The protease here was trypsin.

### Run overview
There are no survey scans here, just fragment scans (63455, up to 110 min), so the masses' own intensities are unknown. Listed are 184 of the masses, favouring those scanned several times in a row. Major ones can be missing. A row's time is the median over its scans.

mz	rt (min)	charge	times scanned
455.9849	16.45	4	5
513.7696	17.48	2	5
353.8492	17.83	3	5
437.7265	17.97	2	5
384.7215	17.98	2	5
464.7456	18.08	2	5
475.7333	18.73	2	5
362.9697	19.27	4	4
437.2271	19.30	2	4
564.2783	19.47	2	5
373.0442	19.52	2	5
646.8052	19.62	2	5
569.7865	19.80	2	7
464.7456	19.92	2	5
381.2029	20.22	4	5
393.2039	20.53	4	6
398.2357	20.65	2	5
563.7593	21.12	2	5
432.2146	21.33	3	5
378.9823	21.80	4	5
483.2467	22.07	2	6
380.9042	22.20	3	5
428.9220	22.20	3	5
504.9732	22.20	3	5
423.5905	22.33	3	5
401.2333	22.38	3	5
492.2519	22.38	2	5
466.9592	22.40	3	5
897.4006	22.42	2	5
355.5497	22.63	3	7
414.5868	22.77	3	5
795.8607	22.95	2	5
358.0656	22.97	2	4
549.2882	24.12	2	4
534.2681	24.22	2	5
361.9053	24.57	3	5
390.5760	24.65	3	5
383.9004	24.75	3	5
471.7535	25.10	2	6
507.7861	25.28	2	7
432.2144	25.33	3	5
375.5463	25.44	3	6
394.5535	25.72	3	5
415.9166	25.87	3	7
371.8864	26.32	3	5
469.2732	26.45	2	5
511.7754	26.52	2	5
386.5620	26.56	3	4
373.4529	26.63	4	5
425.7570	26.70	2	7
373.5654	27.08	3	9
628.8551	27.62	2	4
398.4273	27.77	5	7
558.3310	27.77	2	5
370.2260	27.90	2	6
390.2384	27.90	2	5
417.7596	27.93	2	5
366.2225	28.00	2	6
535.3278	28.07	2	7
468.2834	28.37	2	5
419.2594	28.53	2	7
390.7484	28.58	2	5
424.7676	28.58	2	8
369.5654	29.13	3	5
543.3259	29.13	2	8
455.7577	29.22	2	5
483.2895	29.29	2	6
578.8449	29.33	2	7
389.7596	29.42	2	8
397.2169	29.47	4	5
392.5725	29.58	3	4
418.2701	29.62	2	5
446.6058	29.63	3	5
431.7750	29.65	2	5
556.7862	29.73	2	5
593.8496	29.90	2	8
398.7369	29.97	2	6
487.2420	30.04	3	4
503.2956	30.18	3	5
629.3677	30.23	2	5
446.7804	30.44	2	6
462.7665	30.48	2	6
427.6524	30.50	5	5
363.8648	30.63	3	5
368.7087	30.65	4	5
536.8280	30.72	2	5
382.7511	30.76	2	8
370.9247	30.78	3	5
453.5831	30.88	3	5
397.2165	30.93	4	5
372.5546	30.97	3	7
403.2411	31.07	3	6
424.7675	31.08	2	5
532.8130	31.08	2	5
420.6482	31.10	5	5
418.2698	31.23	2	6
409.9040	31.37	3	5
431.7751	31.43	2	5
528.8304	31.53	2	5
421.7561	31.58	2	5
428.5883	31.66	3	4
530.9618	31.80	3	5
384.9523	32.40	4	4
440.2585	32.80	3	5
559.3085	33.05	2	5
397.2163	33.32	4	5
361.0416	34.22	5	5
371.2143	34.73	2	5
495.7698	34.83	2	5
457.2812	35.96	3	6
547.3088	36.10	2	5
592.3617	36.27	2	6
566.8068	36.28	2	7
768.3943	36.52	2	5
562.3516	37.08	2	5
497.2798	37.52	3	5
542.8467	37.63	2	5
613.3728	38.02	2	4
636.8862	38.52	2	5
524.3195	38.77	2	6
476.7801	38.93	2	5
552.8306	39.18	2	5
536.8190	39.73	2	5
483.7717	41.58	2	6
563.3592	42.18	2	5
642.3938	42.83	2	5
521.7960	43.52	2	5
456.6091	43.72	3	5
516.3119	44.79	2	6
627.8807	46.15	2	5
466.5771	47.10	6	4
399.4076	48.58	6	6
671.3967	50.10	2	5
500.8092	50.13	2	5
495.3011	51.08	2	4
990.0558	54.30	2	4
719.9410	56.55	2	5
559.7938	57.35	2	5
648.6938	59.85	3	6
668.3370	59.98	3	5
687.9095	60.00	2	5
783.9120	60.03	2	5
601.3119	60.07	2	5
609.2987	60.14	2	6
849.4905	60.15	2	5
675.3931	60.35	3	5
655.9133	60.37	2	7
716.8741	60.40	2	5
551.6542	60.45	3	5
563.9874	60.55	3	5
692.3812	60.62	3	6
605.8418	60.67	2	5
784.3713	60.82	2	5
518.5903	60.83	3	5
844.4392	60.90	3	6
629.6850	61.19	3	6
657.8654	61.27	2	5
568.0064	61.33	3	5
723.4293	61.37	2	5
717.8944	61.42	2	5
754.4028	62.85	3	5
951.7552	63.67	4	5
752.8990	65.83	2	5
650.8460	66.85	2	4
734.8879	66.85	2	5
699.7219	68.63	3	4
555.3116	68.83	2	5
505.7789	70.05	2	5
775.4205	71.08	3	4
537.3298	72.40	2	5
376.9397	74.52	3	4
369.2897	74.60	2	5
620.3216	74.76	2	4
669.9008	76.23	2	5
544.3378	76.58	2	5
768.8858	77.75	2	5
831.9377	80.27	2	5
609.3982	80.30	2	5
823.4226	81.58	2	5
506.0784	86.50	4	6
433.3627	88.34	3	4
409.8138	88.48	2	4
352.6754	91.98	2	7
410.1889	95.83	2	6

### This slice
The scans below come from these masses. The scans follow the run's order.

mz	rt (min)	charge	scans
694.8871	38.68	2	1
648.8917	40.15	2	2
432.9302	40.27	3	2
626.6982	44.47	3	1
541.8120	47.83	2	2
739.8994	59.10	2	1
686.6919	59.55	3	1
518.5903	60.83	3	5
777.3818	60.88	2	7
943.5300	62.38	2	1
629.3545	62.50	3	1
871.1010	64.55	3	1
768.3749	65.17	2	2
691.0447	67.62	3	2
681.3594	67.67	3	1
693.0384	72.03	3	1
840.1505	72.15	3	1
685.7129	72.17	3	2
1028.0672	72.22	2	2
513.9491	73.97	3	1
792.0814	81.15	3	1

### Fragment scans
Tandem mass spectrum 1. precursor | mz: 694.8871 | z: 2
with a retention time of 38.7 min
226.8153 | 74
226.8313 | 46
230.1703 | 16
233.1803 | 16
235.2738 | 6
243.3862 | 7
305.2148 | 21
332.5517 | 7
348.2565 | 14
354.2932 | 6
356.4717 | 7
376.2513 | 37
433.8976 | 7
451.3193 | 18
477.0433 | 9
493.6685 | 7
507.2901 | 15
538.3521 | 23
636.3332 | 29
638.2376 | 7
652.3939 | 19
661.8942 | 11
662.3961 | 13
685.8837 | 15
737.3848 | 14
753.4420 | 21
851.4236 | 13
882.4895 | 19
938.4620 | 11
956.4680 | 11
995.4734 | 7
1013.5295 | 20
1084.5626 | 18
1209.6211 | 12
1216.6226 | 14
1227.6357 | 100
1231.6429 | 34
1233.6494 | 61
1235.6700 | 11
Fragment annotation:
376.2513: b1
636.3332: b3
538.3521: y2
753.4420: y4
305.2148: tag ion
1013.5295: y6
652.3939: y3
882.4895: y5
451.3193: y1
685.8837: prec-18^2+
507.2901: b2
737.3848: b4
348.2565: a1
851.4236: b5
938.4620: b6
ID: [TMTpro]-AMETNSK[TMTpro] (confident)

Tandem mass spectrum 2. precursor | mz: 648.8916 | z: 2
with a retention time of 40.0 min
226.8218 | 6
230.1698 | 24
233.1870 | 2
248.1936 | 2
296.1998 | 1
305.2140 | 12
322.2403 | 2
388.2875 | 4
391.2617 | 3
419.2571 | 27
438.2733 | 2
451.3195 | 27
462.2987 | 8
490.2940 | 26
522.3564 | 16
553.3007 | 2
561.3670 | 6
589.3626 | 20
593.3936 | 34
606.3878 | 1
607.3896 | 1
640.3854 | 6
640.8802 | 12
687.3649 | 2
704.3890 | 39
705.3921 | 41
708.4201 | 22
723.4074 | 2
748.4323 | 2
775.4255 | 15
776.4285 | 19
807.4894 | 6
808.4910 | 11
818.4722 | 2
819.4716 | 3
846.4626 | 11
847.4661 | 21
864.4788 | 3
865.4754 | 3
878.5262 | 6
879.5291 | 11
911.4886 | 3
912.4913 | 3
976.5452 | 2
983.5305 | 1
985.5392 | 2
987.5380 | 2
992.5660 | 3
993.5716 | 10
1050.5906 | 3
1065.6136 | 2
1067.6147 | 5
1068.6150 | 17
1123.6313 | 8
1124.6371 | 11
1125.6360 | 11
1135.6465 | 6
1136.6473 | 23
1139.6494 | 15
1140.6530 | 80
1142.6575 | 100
Fragment annotation:
704.3890: b4
593.3936: y3
419.2571: b1
451.3195: y1
490.2940: b2
708.4201: y4
589.3626: b3
522.3564: y2
775.4255: b5
305.2140: tag ion
846.4626: b6
462.2987: a2
807.4894: y5
878.5262: y6
561.3670: a3
391.2617: a1
818.4722: a6
687.3649: b4-17
ID: [TMTpro]-NAVDAAK[TMTpro] (confident)

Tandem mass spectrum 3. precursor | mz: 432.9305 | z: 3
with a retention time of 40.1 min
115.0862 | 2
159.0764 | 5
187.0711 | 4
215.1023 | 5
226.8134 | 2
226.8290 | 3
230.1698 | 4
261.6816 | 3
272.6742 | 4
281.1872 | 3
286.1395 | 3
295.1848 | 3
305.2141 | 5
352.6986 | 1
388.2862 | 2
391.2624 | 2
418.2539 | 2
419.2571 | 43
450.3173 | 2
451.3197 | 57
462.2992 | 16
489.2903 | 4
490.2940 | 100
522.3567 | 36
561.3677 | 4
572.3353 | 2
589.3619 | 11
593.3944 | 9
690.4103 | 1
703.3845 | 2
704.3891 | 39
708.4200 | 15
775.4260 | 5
The same neutral mass as scan 2, in a different charge state and at about the same time. The peaks in common include that scan's b2, b3, b4, b5, y1, y2, y3 and y4.
Fragment annotation:
490.2940: b2
451.3197: y1
419.2571: b1
704.3891: b4
522.3567: y2
462.2992: a2
708.4200: y4
589.3619: b3
593.3944: y3
159.0764: internal DA-28
305.2141: tag ion
215.1023: internal VD
775.4260: b5
187.0711: internal DA
561.3677: a3
261.6816: y2^2+
286.1395: internal AVD
391.2624: a1
572.3353: b3-17
690.4103: y4-18
ID: [TMTpro]-NAVDAAK[TMTpro] (confident)

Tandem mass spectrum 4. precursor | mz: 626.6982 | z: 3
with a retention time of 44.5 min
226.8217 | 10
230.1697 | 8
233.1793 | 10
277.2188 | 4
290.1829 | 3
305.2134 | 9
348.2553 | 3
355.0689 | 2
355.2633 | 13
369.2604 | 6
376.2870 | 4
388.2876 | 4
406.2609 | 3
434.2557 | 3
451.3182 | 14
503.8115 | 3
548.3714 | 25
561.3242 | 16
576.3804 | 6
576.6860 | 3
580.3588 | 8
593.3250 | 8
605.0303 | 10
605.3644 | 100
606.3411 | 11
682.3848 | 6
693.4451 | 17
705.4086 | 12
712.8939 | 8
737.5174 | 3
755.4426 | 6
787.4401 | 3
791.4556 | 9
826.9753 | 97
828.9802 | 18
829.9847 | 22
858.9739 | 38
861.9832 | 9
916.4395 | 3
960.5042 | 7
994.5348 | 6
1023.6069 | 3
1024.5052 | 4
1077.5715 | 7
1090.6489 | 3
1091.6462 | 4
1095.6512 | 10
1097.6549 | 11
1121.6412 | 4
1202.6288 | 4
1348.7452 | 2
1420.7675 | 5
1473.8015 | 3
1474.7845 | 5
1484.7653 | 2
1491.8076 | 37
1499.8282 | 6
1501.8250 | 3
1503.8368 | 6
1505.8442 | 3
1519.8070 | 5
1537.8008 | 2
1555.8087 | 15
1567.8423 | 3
Fragment annotation:
605.3644: prec-64^3+
693.4451: y3
451.3182: y1
305.2134: tag ion
593.3250: b5^2+
580.3588: y2
1077.5715: y7-64
994.5348: y6
369.2604: b1^2+
1121.6412: b5-64
737.5174: b1
ID: [TMTpro]-K[TMTpro]M[Oxidation]GEDLEK[TMTpro] (probable)

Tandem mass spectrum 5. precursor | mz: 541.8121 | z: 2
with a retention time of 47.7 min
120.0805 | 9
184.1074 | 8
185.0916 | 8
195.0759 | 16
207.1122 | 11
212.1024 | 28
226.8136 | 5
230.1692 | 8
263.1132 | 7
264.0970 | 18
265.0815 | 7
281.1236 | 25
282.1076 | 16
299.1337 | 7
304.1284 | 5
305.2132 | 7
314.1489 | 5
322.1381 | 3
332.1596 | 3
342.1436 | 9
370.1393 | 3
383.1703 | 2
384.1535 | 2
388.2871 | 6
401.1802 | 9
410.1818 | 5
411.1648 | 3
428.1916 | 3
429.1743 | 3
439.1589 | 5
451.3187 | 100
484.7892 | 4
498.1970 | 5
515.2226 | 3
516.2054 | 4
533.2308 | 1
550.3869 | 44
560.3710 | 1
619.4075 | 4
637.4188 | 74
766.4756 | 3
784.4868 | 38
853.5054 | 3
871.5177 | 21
Fragment annotation:
451.3187: y1
637.4188: y3
550.3869: y2
784.4868: y4
212.1024: b2
281.1236: b3-18
871.5177: y5
282.1076: b3-17
195.0759: b2-17
120.0805: Imm-F
184.1074: a2
185.0916: internal PS
299.1337: b3
305.2132: tag ion
314.1489: internal PSF-18
304.1284: internal SFS-18
484.7892: y6^2+
619.4075: y3-18
516.2054: b5-17
515.2226: b5-18
853.5054: y5-18
322.1381: internal SFS
429.1743: b4-17
428.1916: b4-18
766.4756: y4-18
332.1596: internal PSF
533.2308: b5
ID: NPSFSVK[TMTpro] (confident)

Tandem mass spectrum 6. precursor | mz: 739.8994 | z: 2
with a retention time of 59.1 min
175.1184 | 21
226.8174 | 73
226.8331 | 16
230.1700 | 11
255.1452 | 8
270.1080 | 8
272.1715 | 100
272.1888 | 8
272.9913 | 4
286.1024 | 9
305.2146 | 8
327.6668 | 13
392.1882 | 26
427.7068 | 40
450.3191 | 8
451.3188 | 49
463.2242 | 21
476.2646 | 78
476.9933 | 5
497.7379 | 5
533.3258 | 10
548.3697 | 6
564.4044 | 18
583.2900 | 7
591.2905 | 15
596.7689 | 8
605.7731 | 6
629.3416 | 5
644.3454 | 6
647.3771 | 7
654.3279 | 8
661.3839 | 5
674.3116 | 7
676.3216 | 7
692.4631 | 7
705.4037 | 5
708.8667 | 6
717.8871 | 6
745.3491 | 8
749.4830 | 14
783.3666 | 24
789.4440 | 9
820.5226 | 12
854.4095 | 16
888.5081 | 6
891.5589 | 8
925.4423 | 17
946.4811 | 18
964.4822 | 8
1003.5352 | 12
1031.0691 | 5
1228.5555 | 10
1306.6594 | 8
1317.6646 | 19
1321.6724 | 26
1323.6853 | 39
Fragment annotation:
476.2646: y4
175.1184: y1
946.4811: y9
591.2905: y5
1003.5352: b7
533.3258: b2
789.4440: b5
305.2146: tag ion
888.5081: b6
661.3839: b3
ID: [TMTpro]-LDQAGVN[Deamidated]GIMR (confident)

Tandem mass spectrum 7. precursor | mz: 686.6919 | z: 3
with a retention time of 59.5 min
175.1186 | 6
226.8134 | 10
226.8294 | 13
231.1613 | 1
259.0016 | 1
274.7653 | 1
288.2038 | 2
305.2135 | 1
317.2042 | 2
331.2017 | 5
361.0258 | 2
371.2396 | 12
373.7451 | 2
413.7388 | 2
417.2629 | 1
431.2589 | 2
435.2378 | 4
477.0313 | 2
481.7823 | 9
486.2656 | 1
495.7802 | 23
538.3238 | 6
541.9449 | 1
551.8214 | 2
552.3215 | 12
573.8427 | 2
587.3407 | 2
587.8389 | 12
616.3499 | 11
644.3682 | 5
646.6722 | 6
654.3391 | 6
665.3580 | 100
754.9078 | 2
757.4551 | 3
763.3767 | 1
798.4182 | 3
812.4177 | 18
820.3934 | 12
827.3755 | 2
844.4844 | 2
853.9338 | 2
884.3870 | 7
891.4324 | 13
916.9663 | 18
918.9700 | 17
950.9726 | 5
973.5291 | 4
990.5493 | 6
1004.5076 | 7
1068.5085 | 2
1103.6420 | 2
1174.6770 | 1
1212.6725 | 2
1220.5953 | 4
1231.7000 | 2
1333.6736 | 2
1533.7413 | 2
Fragment annotation:
665.3580: prec-64^3+
495.7802: b6^2+
812.4177: b12^2+
891.4324: y8-64
587.8389: b8^2+
552.3215: b7^2+
371.2396: y3-64
820.3934: y7-64
616.3499: b9^2+
884.3870: y7
175.1186: y1
990.5493: b6
331.2017: b3^2+
644.3682: b3-17
973.5291: b6-17
1220.5953: y11-64
435.2378: y3
757.4551: b4-17
827.3755: y6
1231.7000: b9
1333.6736: y12-64
844.4844: b5-17
288.2038: y2
754.9078: b11^2+
431.2589: b5^2+
1103.6420: b7
1068.5085: y9
763.3767: y6-64
1174.6770: b8
486.2656: y4-64
231.1613: b1^2+
305.2135: tag ion
ID: [TMTpro]-RAELSELAGYNDM[Oxidation]IR (confident)

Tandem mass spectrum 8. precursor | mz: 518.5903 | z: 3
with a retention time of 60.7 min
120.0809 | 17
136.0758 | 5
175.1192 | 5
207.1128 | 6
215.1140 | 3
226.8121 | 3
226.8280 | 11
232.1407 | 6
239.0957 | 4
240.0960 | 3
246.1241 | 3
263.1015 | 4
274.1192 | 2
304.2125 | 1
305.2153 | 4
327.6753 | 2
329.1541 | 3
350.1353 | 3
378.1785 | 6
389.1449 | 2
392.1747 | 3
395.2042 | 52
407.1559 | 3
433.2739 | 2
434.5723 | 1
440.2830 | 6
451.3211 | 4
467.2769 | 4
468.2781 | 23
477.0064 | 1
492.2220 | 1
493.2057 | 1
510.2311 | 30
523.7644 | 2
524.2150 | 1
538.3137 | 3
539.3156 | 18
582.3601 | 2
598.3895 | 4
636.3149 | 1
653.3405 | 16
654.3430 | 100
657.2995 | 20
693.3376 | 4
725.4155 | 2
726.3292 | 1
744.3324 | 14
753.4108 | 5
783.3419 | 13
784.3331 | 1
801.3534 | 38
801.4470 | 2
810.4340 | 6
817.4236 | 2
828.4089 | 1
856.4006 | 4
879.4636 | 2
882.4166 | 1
Fragment annotation:
654.3430: b3
395.2042: y3
801.3534: y7
510.2311: y4
468.2781: b1
657.2995: y5
539.3156: b2
120.0809: Imm-F
744.3324: y6
783.3419: y7-18
810.4340: b5
378.1785: y3-17
440.2830: a1
232.1407: y2
136.0758: Imm-Y
753.4108: b4
175.1192: y1
305.2153: tag ion
263.1015: internal FD
350.1353: internal SFD
329.1541: y5^2+
392.1747: y7-18^2+
407.1559: internal GSFD
215.1140: y2-17
725.4155: a4
493.2057: y4-17
784.3331: y7-17
882.4166: y8-18
492.2220: y4-18
ID: [TMTpro]-YADVGSFDYGR (confident)

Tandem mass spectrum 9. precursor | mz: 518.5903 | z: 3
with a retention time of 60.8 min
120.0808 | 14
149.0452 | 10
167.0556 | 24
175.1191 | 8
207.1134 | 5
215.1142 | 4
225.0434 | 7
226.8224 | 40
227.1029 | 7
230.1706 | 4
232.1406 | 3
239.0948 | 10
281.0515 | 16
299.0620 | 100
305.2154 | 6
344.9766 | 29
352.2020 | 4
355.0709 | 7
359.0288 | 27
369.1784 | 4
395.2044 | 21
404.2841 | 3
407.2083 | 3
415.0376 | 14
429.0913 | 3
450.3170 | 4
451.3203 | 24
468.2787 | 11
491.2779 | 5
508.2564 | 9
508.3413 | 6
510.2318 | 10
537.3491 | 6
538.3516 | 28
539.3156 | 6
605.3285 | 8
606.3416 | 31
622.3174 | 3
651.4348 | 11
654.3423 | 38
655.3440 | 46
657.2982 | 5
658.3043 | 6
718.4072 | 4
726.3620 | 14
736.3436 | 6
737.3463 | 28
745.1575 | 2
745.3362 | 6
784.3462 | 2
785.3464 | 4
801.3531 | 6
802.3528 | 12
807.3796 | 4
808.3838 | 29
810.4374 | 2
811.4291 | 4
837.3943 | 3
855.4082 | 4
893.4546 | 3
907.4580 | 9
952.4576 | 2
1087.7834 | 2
The same precursor as scan 8 and at about the same time. The peaks in common include that scan's b3, b5, y1, y2, y3, y4, y5 and y7.
Fragment annotation:
654.3423: b3
395.2044: y3
120.0808: Imm-F
468.2787: b1
510.2318: y4
175.1191: y1
801.3531: y7
539.3156: b2
305.2154: tag ion
657.2982: y5
215.1142: y2-17
232.1406: y2
810.4374: b5
ID: [TMTpro]-YADVGSFDYGR (confident)

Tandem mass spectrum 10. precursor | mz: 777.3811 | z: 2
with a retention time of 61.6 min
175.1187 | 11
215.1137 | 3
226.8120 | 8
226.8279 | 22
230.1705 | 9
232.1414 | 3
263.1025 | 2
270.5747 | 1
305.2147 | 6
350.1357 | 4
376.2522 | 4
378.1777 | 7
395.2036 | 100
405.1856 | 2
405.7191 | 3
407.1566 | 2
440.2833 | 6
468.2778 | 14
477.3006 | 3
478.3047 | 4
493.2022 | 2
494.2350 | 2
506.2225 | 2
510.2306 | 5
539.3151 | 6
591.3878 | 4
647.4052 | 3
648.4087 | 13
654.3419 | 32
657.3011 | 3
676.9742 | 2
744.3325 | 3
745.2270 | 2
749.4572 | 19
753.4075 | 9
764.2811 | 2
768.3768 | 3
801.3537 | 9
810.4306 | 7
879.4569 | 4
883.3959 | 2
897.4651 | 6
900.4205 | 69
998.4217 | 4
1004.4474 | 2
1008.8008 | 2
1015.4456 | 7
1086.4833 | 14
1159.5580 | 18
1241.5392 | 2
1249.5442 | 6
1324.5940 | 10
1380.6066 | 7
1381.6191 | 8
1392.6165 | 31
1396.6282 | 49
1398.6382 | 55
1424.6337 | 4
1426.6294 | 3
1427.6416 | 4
Same neutral mass as scan 8, in a different charge state. Recurring here: that scan's b5, y1, y2, y3, y4, y5, y6 and y7.
Fragment annotation:
395.2036: y3
900.4205: y8
654.3419: b3
1159.5580: b8
468.2778: b1
1086.4833: y10
175.1187: y1
801.3537: y7
753.4075: b4
1015.4456: y9
810.4306: b5
378.1777: y3-17
440.2833: a1
305.2147: tag ion
897.4651: b6
539.3151: b2
510.2306: y4
879.4569: b6-18
350.1357: internal SFD
998.4217: y9-17
215.1137: y2-17
657.3011: y5
232.1414: y2
768.3768: prec-18^2+
744.3325: y6
493.2022: y4-17
883.3959: y8-17
263.1025: internal FD
407.1566: internal GSFD
ID: [TMTpro]-YADVGSFDYGR (confident)

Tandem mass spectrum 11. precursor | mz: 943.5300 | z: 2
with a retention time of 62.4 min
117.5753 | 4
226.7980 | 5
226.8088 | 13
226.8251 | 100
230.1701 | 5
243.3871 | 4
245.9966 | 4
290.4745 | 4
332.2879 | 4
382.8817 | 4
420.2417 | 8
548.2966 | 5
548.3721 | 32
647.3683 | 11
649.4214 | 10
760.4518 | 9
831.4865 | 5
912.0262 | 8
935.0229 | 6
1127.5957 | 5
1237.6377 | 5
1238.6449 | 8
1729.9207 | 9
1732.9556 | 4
Fragment annotation:
548.3721: y2
647.3683: b4
649.4214: y3
760.4518: b5
420.2417: b1
935.0229: prec-17^2+
831.4865: b6
548.2966: b3
1237.6377: b9
ID: [TMTpro]-DAGVLANYETPK[TMTpro] (confident)

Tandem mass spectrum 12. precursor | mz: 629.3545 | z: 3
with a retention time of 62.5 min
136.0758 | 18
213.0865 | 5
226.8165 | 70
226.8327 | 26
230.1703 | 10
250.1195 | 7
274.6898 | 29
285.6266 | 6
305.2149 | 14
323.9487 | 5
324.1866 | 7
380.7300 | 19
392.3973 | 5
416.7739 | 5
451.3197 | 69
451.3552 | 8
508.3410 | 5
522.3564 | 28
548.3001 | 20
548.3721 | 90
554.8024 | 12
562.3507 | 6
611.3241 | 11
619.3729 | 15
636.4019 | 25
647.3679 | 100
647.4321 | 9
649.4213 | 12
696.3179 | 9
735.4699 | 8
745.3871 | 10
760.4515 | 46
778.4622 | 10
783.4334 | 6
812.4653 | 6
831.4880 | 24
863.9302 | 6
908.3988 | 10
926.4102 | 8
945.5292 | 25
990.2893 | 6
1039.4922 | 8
The same neutral mass as scan 11, in a different charge state and at about the same time. Shared peaks include that scan's b3, b4, b5, b6, y2 and y3.
Fragment annotation:
647.3679: b4
548.3721: y2
451.3197: y1
760.4515: b5
274.6898: y2^2+
945.5292: b7
831.4880: b6
548.3001: b3
380.7300: y4-18^2+
136.0758: Imm-Y
619.3729: a4
305.2149: tag ion
554.8024: y7-18^2+
649.4213: y3
778.4622: y4
ID: [TMTpro]-DAGVLANYETPK[TMTpro] (confident)
Likely also present: [TMTpro]-M[Oxidation]DEETLIVGQK[TMTpro] [z=3] - y3 636.4019, b3 696.3179, y4 735.4699, b5 926.4102, b6 1039.4922

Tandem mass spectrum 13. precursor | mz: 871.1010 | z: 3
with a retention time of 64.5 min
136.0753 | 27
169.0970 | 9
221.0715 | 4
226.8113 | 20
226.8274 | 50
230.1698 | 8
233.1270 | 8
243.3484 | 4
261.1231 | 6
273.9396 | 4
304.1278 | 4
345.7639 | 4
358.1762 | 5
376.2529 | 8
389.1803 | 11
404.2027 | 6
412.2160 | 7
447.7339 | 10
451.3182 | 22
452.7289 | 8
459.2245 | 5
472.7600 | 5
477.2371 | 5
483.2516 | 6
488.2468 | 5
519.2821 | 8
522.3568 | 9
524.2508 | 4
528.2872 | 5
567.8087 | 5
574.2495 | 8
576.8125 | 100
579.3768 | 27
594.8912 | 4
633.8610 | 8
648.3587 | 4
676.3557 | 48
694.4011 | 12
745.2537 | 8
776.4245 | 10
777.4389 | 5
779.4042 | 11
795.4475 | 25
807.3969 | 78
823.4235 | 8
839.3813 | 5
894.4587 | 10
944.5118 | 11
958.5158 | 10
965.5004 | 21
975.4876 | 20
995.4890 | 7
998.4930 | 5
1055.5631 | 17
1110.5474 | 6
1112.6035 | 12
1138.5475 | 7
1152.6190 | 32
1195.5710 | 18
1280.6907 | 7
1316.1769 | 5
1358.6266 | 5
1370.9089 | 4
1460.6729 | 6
Fragment annotation:
576.8125: y8^2+
807.3969: b5
676.3557: b4
1152.6190: y8
579.3768: y3
136.0753: Imm-Y
795.4475: y5
451.3182: y1
975.4876: b7
1195.5710: b9
1055.5631: y7
694.4011: y4
389.1803: internal PAYG
779.4042: a5
958.5158: y6
169.0970: internal PA
522.3568: y2
519.2821: y7-18^2+
376.2529: b1
574.2495: internal PPYTD
233.1270: internal PY-28
1138.5475: b8
1110.5474: a8
261.1231: internal PY
459.2245: internal YTPP
358.1762: internal PPY
567.8087: y8-18^2+
528.2872: y7^2+
777.4389: y5-18
1358.6266: b10
648.3587: a4
ID: [TMTpro]-AQGDMPAYGYTPPYTDGAK[TMTpro] (confident)

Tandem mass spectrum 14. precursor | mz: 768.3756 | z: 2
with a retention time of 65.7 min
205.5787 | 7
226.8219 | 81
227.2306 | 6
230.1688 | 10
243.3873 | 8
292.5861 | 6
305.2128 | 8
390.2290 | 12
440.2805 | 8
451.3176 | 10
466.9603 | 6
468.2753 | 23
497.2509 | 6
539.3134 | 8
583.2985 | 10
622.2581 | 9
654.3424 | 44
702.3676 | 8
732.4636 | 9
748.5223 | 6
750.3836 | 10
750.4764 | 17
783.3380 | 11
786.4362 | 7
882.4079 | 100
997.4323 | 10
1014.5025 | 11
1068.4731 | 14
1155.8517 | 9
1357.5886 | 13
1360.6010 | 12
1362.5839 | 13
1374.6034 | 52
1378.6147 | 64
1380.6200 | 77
Fragment annotation:
882.4079: y8
654.3424: b3
468.2753: b1
1068.4731: y10
783.3380: y7
997.4323: y9
622.2581: y5-17
539.3134: b2
440.2805: a1
305.2128: tag ion
ID: [TMTpro]-YADVGSFD[Dehydrated]YGR (unlikely) / [TMTpro]-YADVGS[Dehydrated]FDYGR (unlikely)

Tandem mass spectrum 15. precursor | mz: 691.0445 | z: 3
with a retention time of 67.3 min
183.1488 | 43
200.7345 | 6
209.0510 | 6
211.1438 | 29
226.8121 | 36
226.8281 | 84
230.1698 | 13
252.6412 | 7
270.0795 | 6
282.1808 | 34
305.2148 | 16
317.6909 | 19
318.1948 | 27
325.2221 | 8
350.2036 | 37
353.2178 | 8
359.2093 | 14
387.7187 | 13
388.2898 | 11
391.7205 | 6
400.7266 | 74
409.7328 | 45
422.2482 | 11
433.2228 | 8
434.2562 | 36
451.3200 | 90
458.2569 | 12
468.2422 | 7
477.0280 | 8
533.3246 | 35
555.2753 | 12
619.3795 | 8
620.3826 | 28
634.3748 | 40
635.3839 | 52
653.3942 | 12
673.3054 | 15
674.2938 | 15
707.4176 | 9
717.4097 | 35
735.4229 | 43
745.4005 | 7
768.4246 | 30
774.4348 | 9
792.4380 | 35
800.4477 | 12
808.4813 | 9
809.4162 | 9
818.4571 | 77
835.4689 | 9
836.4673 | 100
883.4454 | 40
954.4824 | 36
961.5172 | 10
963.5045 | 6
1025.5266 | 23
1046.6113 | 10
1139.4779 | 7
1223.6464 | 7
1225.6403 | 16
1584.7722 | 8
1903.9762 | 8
Fragment annotation:
836.4673: b5
451.3200: y1
818.4571: b5-18
635.3839: y2-18
735.4229: b4
183.1488: internal PL-28
883.4454: y4
634.3748: b3
954.4824: y5
434.2562: b1
533.3246: b2
717.4097: b4-18
282.1808: internal PLA
768.4246: y3
211.1438: internal PL
1025.5266: y6
305.2148: tag ion
653.3942: y2
1046.6113: b7
433.2228: y4-18^2+
353.2178: internal PLAA
468.2422: internal PLAAD
ID: [TMTpro]-EVTTTPLAADDW[Oxidation]K[TMTpro] (probable)

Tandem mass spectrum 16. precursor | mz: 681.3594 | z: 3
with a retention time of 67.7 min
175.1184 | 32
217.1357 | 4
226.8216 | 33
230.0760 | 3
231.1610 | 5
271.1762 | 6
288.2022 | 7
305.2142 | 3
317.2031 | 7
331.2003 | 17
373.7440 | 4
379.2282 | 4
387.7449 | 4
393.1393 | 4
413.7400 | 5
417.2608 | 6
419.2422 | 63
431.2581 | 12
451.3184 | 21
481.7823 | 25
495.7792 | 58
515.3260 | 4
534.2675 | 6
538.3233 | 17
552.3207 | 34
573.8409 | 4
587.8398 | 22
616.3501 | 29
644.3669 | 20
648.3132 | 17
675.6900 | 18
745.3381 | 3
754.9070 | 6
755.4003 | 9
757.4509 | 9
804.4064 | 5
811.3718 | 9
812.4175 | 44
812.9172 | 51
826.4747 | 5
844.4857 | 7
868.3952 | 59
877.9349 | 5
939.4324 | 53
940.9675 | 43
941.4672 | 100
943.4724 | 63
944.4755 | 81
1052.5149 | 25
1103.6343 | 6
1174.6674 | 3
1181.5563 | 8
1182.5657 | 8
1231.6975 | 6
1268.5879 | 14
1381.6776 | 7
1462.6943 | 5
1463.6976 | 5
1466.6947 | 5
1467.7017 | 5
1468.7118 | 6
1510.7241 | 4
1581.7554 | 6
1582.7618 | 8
Against scan 7, this peptide measures about 16.00 Da lighter. Shared peaks include that scan's b8, b8^2+, b9, b9^2+, b11^2+, b12^2+, y1 and y2. Shifted by that mass: that scan's y3 to 419.2422, y6 to 811.3718, y7 to 868.3952, y9 to 1052.5149.
Fragment annotation:
419.2422: y3
868.3952: y7
495.7792: b6^2+
939.4324: y8
812.9172: b12^2+ isotope
812.4175: b12^2+
552.3207: b7^2+
175.1184: y1
616.3501: b9^2+
1052.5149: y9
587.8398: b8^2+
644.3669: b3-17
331.2003: b3^2+
648.3132: y5
1268.5879: y11
431.2581: b5^2+
811.3718: y6
757.4509: b4-17
1182.5657: y10 isotope
1181.5563: y10
1582.7618: y14 isotope
1381.6776: y12
288.2022: y2
844.4857: b5-17
534.2675: y4
1231.6975: b9
754.9070: b11^2+
271.1762: y2-17
1103.6343: b7
1581.7554: y14
877.9349: b13^2+
231.1610: b1^2+
515.3260: b2-17
393.1393: internal YND
379.2282: b4-17^2+
1510.7241: y13
387.7449: b4^2+
1174.6674: b8
230.0760: internal ND
305.2142: tag ion
ID: [TMTpro]-RAELSELAGYNDMIR (confident)

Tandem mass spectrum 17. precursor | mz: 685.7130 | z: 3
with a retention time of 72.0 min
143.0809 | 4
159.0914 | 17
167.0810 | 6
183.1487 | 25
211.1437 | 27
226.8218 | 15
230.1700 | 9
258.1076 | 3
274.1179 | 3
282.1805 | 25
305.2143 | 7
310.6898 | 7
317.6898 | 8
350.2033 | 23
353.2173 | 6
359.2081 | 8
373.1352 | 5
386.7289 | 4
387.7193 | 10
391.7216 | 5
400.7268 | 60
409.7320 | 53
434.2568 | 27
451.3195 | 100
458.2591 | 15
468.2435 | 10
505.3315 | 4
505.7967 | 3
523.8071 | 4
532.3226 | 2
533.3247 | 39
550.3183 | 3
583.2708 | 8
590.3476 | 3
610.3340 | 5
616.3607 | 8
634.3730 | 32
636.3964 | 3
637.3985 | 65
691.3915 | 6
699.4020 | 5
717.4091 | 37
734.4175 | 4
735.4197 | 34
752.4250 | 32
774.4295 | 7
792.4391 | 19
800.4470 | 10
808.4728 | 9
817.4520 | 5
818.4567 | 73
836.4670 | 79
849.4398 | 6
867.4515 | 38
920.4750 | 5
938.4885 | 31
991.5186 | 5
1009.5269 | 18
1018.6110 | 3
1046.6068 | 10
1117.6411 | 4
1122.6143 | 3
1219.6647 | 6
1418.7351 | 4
Compared with scan 15, this peptide measures about 15.99 Da lighter. Shared peaks include that scan's b1, b2, b3, b4, b5, b7 and y1. Shifted by that mass: scan 15's y2 to 637.3985, y3 to 752.4250, y4 to 867.4515, y5 to 938.4885, y6 to 1009.5269.
Fragment annotation:
451.3195: y1
836.4670: b5
818.4567: b5-18
637.3985: y2
533.3247: b2
867.4515: y4
717.4091: b4-18
735.4197: b4
752.4250: y3
634.3730: b3
938.4885: y5
434.2568: b1
211.1437: internal PL
282.1805: internal PLA
183.1487: internal PL-28
1009.5269: y6
159.0914: Imm-W
1046.6068: b7
468.2435: internal PLAAD
808.4728: a5
583.2708: internal PLAADD
616.3607: b3-18
310.6898: y2-17^2+
305.2143: tag ion
353.2173: internal PLAA
1219.6647: y8
849.4398: y4-18
610.3340: y8^2+
991.5186: y6-18
373.1352: internal AADD
920.4750: y5-18
1418.7351: b11
734.4175: y3-18
143.0809: internal AA
505.3315: a2
1117.6411: b8
1122.6143: y7
258.1076: internal AAD
1018.6110: a7
ID: [TMTpro]-EVTTTPLAADDWK[TMTpro] (confident)

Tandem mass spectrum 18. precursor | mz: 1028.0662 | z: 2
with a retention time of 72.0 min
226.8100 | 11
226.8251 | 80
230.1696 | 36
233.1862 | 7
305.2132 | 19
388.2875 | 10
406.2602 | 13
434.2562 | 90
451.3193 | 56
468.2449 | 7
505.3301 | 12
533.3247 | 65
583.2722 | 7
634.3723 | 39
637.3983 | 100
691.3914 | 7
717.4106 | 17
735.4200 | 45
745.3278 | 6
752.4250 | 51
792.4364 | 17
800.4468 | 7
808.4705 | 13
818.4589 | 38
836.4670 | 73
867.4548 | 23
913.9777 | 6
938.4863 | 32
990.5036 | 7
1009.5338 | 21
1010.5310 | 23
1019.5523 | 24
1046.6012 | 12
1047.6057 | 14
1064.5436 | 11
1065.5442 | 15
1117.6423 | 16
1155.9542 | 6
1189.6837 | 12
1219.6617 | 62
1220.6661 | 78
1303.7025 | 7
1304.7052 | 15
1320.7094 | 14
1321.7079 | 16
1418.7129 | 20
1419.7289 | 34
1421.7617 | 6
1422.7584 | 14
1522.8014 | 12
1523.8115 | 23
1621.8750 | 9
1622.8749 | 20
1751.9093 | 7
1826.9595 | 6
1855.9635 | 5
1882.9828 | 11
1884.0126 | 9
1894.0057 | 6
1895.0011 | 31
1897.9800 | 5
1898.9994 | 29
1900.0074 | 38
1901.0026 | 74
The same neutral mass as scan 17, in a different charge state and at about the same time. Recurring here: that scan's b8, y1, y2, y3, y4, y5, y6 and y8.
Fragment annotation:
637.3983: y2
434.2562: b1
1220.6661: y8 isotope
836.4670: b5
533.3247: b2
1219.6617: y8
451.3193: y1
752.4250: y3
735.4200: b4
634.3723: b3
818.4589: b5-18
938.4863: y5
1019.5523: prec-17^2+
1010.5310: y6 isotope
867.4548: y4
1009.5338: y6
305.2132: tag ion
717.4106: b4-18
1321.7079: y9 isotope
1117.6423: b8
1320.7094: y9
1047.6057: b7 isotope
406.2602: a1
808.4705: a5
1522.8014: y11
1046.6012: b7
505.3301: a2
1621.8750: y12
1303.7025: b10
583.2722: internal PLAADD
468.2449: internal PLAAD
1421.7617: y10
ID: [TMTpro]-EVTTTPLAADDWK[TMTpro] (confident)

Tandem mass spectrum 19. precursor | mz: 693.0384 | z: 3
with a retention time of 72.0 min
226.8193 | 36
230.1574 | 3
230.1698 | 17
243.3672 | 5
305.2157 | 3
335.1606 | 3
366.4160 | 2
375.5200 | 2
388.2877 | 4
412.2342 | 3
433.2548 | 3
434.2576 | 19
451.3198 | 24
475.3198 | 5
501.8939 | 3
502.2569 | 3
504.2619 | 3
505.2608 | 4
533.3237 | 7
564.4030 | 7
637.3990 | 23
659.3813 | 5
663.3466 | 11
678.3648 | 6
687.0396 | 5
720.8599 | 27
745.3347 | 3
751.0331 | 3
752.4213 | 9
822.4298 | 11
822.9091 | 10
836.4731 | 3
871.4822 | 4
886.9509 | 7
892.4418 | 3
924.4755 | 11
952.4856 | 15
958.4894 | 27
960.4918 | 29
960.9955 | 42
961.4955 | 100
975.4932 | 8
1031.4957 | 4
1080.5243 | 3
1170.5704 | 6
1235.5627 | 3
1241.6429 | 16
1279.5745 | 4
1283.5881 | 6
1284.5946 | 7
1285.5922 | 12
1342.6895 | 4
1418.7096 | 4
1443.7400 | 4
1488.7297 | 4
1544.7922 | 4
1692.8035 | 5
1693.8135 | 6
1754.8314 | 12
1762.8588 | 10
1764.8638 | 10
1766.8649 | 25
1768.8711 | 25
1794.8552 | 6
Relative to scan 18, this peptide measures about 21.98 Da heavier. Shared peaks include scan 18's b1, b2, b5, y1, y2 and y3. Shifted by that mass: scan 18's y8 to 1241.6429, y9 to 1342.6895, y10 to 1443.7400, y11 to 1544.7922.
Fragment annotation:
451.3198: y1
637.3990: y2
434.2576: b1
1241.6429: y8
822.4298: y12^2+
752.4213: y3
533.3237: b2
687.0396: prec-18^3+
1443.7400: y10
1544.7922: y11
1342.6895: y9
836.4731: b5
305.2157: tag ion
ID: [TMTpro]-EVTTTPLAADDWK[TMTpro] with a sodium ion in place of a proton (+21.982 Da) (unlocalised) (probable)

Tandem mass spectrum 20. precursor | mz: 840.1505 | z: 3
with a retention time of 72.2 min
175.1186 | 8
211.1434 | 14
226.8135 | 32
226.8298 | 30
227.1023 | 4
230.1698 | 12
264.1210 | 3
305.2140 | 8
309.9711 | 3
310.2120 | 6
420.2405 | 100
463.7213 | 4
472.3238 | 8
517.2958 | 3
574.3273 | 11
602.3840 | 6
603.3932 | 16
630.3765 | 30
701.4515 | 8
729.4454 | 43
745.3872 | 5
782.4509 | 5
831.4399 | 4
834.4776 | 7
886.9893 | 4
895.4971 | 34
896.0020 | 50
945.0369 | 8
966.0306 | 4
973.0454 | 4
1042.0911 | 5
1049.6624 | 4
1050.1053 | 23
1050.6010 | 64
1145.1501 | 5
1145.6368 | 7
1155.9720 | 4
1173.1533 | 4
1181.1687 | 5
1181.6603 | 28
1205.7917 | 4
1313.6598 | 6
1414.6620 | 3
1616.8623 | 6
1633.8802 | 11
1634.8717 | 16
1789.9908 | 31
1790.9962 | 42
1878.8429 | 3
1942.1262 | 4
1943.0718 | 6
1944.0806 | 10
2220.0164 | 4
Fragment annotation:
420.2405: b1
896.0020: y13^2+ isotope
729.4454: b4
1790.9962: y13 isotope
895.4971: y13^2+
1789.9908: y13
630.3765: b3
1050.1053: y16^2+
603.3932: y8^2+
211.1434: internal PL
472.3238: y4
175.1186: y1
305.2140: tag ion
701.4515: a4
945.0369: y14^2+
834.4776: prec-17^3+
1313.6598: b9
310.2120: internal PLV
602.3840: a3
782.4509: y11^2+
886.9893: y13-17^2+
1205.7917: y8
227.1023: internal PE
517.2958: b2
ID: [TMTpro]-DPLVPEENDK[TMTpro]TTVIALR (confident)

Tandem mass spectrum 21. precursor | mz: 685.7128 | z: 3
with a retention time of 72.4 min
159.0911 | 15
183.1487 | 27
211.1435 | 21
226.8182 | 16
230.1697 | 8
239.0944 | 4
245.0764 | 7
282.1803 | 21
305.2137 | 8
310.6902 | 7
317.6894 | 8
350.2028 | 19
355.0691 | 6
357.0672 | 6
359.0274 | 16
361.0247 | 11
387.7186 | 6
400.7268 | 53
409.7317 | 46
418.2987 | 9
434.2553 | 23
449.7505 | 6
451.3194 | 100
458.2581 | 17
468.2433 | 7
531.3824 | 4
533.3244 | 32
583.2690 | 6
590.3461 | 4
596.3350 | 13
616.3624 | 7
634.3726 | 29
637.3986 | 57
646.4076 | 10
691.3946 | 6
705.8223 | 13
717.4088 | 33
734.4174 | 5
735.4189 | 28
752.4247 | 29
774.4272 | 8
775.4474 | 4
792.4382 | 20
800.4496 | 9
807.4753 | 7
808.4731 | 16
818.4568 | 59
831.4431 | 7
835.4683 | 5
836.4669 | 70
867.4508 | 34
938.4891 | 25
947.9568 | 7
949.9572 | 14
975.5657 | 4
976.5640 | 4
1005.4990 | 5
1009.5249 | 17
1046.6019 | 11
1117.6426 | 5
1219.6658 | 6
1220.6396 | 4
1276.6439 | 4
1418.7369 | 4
Same precursor as scan 17 and at about the same time. Recurring here: scan 17's b11, y1, y2, y3, y4, y5, y6 and y8.
Fragment annotation:
451.3194: y1
836.4669: b5
818.4568: b5-18
637.3986: y2
867.4508: y4
717.4088: b4-18
533.3244: b2
752.4247: y3
634.3726: b3
735.4189: b4
183.1487: internal PL-28
938.4891: y5
434.2553: b1
211.1435: internal PL
282.1803: internal PLA
1009.5249: y6
808.4731: a5
159.0911: Imm-W
1046.6019: b7
305.2137: tag ion
468.2433: internal PLAAD
616.3624: b3-18
310.6902: y2-17^2+
1219.6658: y8
583.2690: internal PLAADD
734.4174: y3-18
1117.6426: b8
1418.7369: b11
ID: [TMTpro]-EVTTTPLAADDWK[TMTpro] (confident)

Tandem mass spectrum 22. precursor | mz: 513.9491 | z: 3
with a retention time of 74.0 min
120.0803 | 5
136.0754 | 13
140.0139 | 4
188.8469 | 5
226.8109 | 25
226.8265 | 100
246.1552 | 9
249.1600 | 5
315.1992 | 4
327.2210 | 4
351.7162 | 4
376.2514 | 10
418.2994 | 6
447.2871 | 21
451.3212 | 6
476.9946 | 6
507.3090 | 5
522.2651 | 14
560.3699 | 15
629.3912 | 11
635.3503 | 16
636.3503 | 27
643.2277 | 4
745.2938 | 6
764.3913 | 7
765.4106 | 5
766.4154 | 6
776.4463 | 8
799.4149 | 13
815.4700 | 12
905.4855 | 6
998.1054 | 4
Fragment annotation:
447.2871: b2
635.3503: y5
560.3699: b3
522.2651: y4
629.3912: b4-18
376.2514: b1
246.1552: y2
776.4463: b5
764.3913: y6
905.4855: b6
120.0803: Imm-F
ID: [TMTpro]-AALSEELFQ[Deamidated]AR (confident)

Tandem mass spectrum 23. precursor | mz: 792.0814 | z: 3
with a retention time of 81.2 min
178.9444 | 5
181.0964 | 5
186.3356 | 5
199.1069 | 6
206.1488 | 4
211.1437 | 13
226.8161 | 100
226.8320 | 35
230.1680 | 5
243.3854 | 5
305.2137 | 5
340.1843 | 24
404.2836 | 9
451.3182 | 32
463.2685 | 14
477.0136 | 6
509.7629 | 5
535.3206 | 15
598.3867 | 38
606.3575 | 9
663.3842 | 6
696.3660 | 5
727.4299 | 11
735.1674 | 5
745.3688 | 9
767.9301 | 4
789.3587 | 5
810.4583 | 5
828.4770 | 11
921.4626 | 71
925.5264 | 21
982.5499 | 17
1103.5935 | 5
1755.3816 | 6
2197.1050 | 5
Fragment annotation:
921.4626: b6
598.3867: y2
451.3182: y1
340.1843: internal EPL
925.5264: y5
982.5499: y6
535.3206: b2
463.2685: y5^2+
211.1437: internal PL
828.4770: y4
727.4299: y3
404.2836: b1
606.3575: b3
663.3842: b4
199.1069: internal PT
181.0964: internal PT-18
305.2137: tag ion
810.4583: y4-18
ID: [TMTpro]-VMAGEEPLEMGPTEFK[TMTpro] at M+1 (probable)

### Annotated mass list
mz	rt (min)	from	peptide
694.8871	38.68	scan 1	[TMTpro]-AMETNSK[TMTpro]
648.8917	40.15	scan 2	[TMTpro]-NAVDAAK[TMTpro]
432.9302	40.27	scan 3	[TMTpro]-NAVDAAK[TMTpro]
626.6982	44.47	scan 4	[TMTpro]-K[TMTpro]M[Oxidation]GEDLEK[TMTpro]
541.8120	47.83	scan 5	NPSFSVK[TMTpro]
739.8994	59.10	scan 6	[TMTpro]-LDQAGVN[Deamidated]GIMR
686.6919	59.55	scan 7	[TMTpro]-RAELSELAGYNDM[Oxidation]IR
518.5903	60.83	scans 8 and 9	[TMTpro]-YADVGSFDYGR
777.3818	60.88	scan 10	[TMTpro]-YADVGSFDYGR
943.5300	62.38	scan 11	[TMTpro]-DAGVLANYETPK[TMTpro]
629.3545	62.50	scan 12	[TMTpro]-DAGVLANYETPK[TMTpro]
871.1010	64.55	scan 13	[TMTpro]-AQGDMPAYGYTPPYTDGAK[TMTpro]
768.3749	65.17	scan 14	[TMTpro]-YADVGSFD[Dehydrated]YGR (only a guess)
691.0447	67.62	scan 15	[TMTpro]-EVTTTPLAADDW[Oxidation]K[TMTpro]
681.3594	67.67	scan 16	[TMTpro]-RAELSELAGYNDMIR
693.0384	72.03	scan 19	[TMTpro]-EVTTTPLAADDWK[TMTpro] + a sodium ion in place of a proton (+21.982 Da) (site open)
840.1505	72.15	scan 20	[TMTpro]-DPLVPEENDK[TMTpro]TTVIALR
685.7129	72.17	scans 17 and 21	[TMTpro]-EVTTTPLAADDWK[TMTpro]
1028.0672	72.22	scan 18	[TMTpro]-EVTTTPLAADDWK[TMTpro]
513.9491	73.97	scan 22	[TMTpro]-AALSEELFQ[Deamidated]AR
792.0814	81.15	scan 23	[TMTpro]-VMAGEEPLEMGPTEFK[TMTpro] at M+1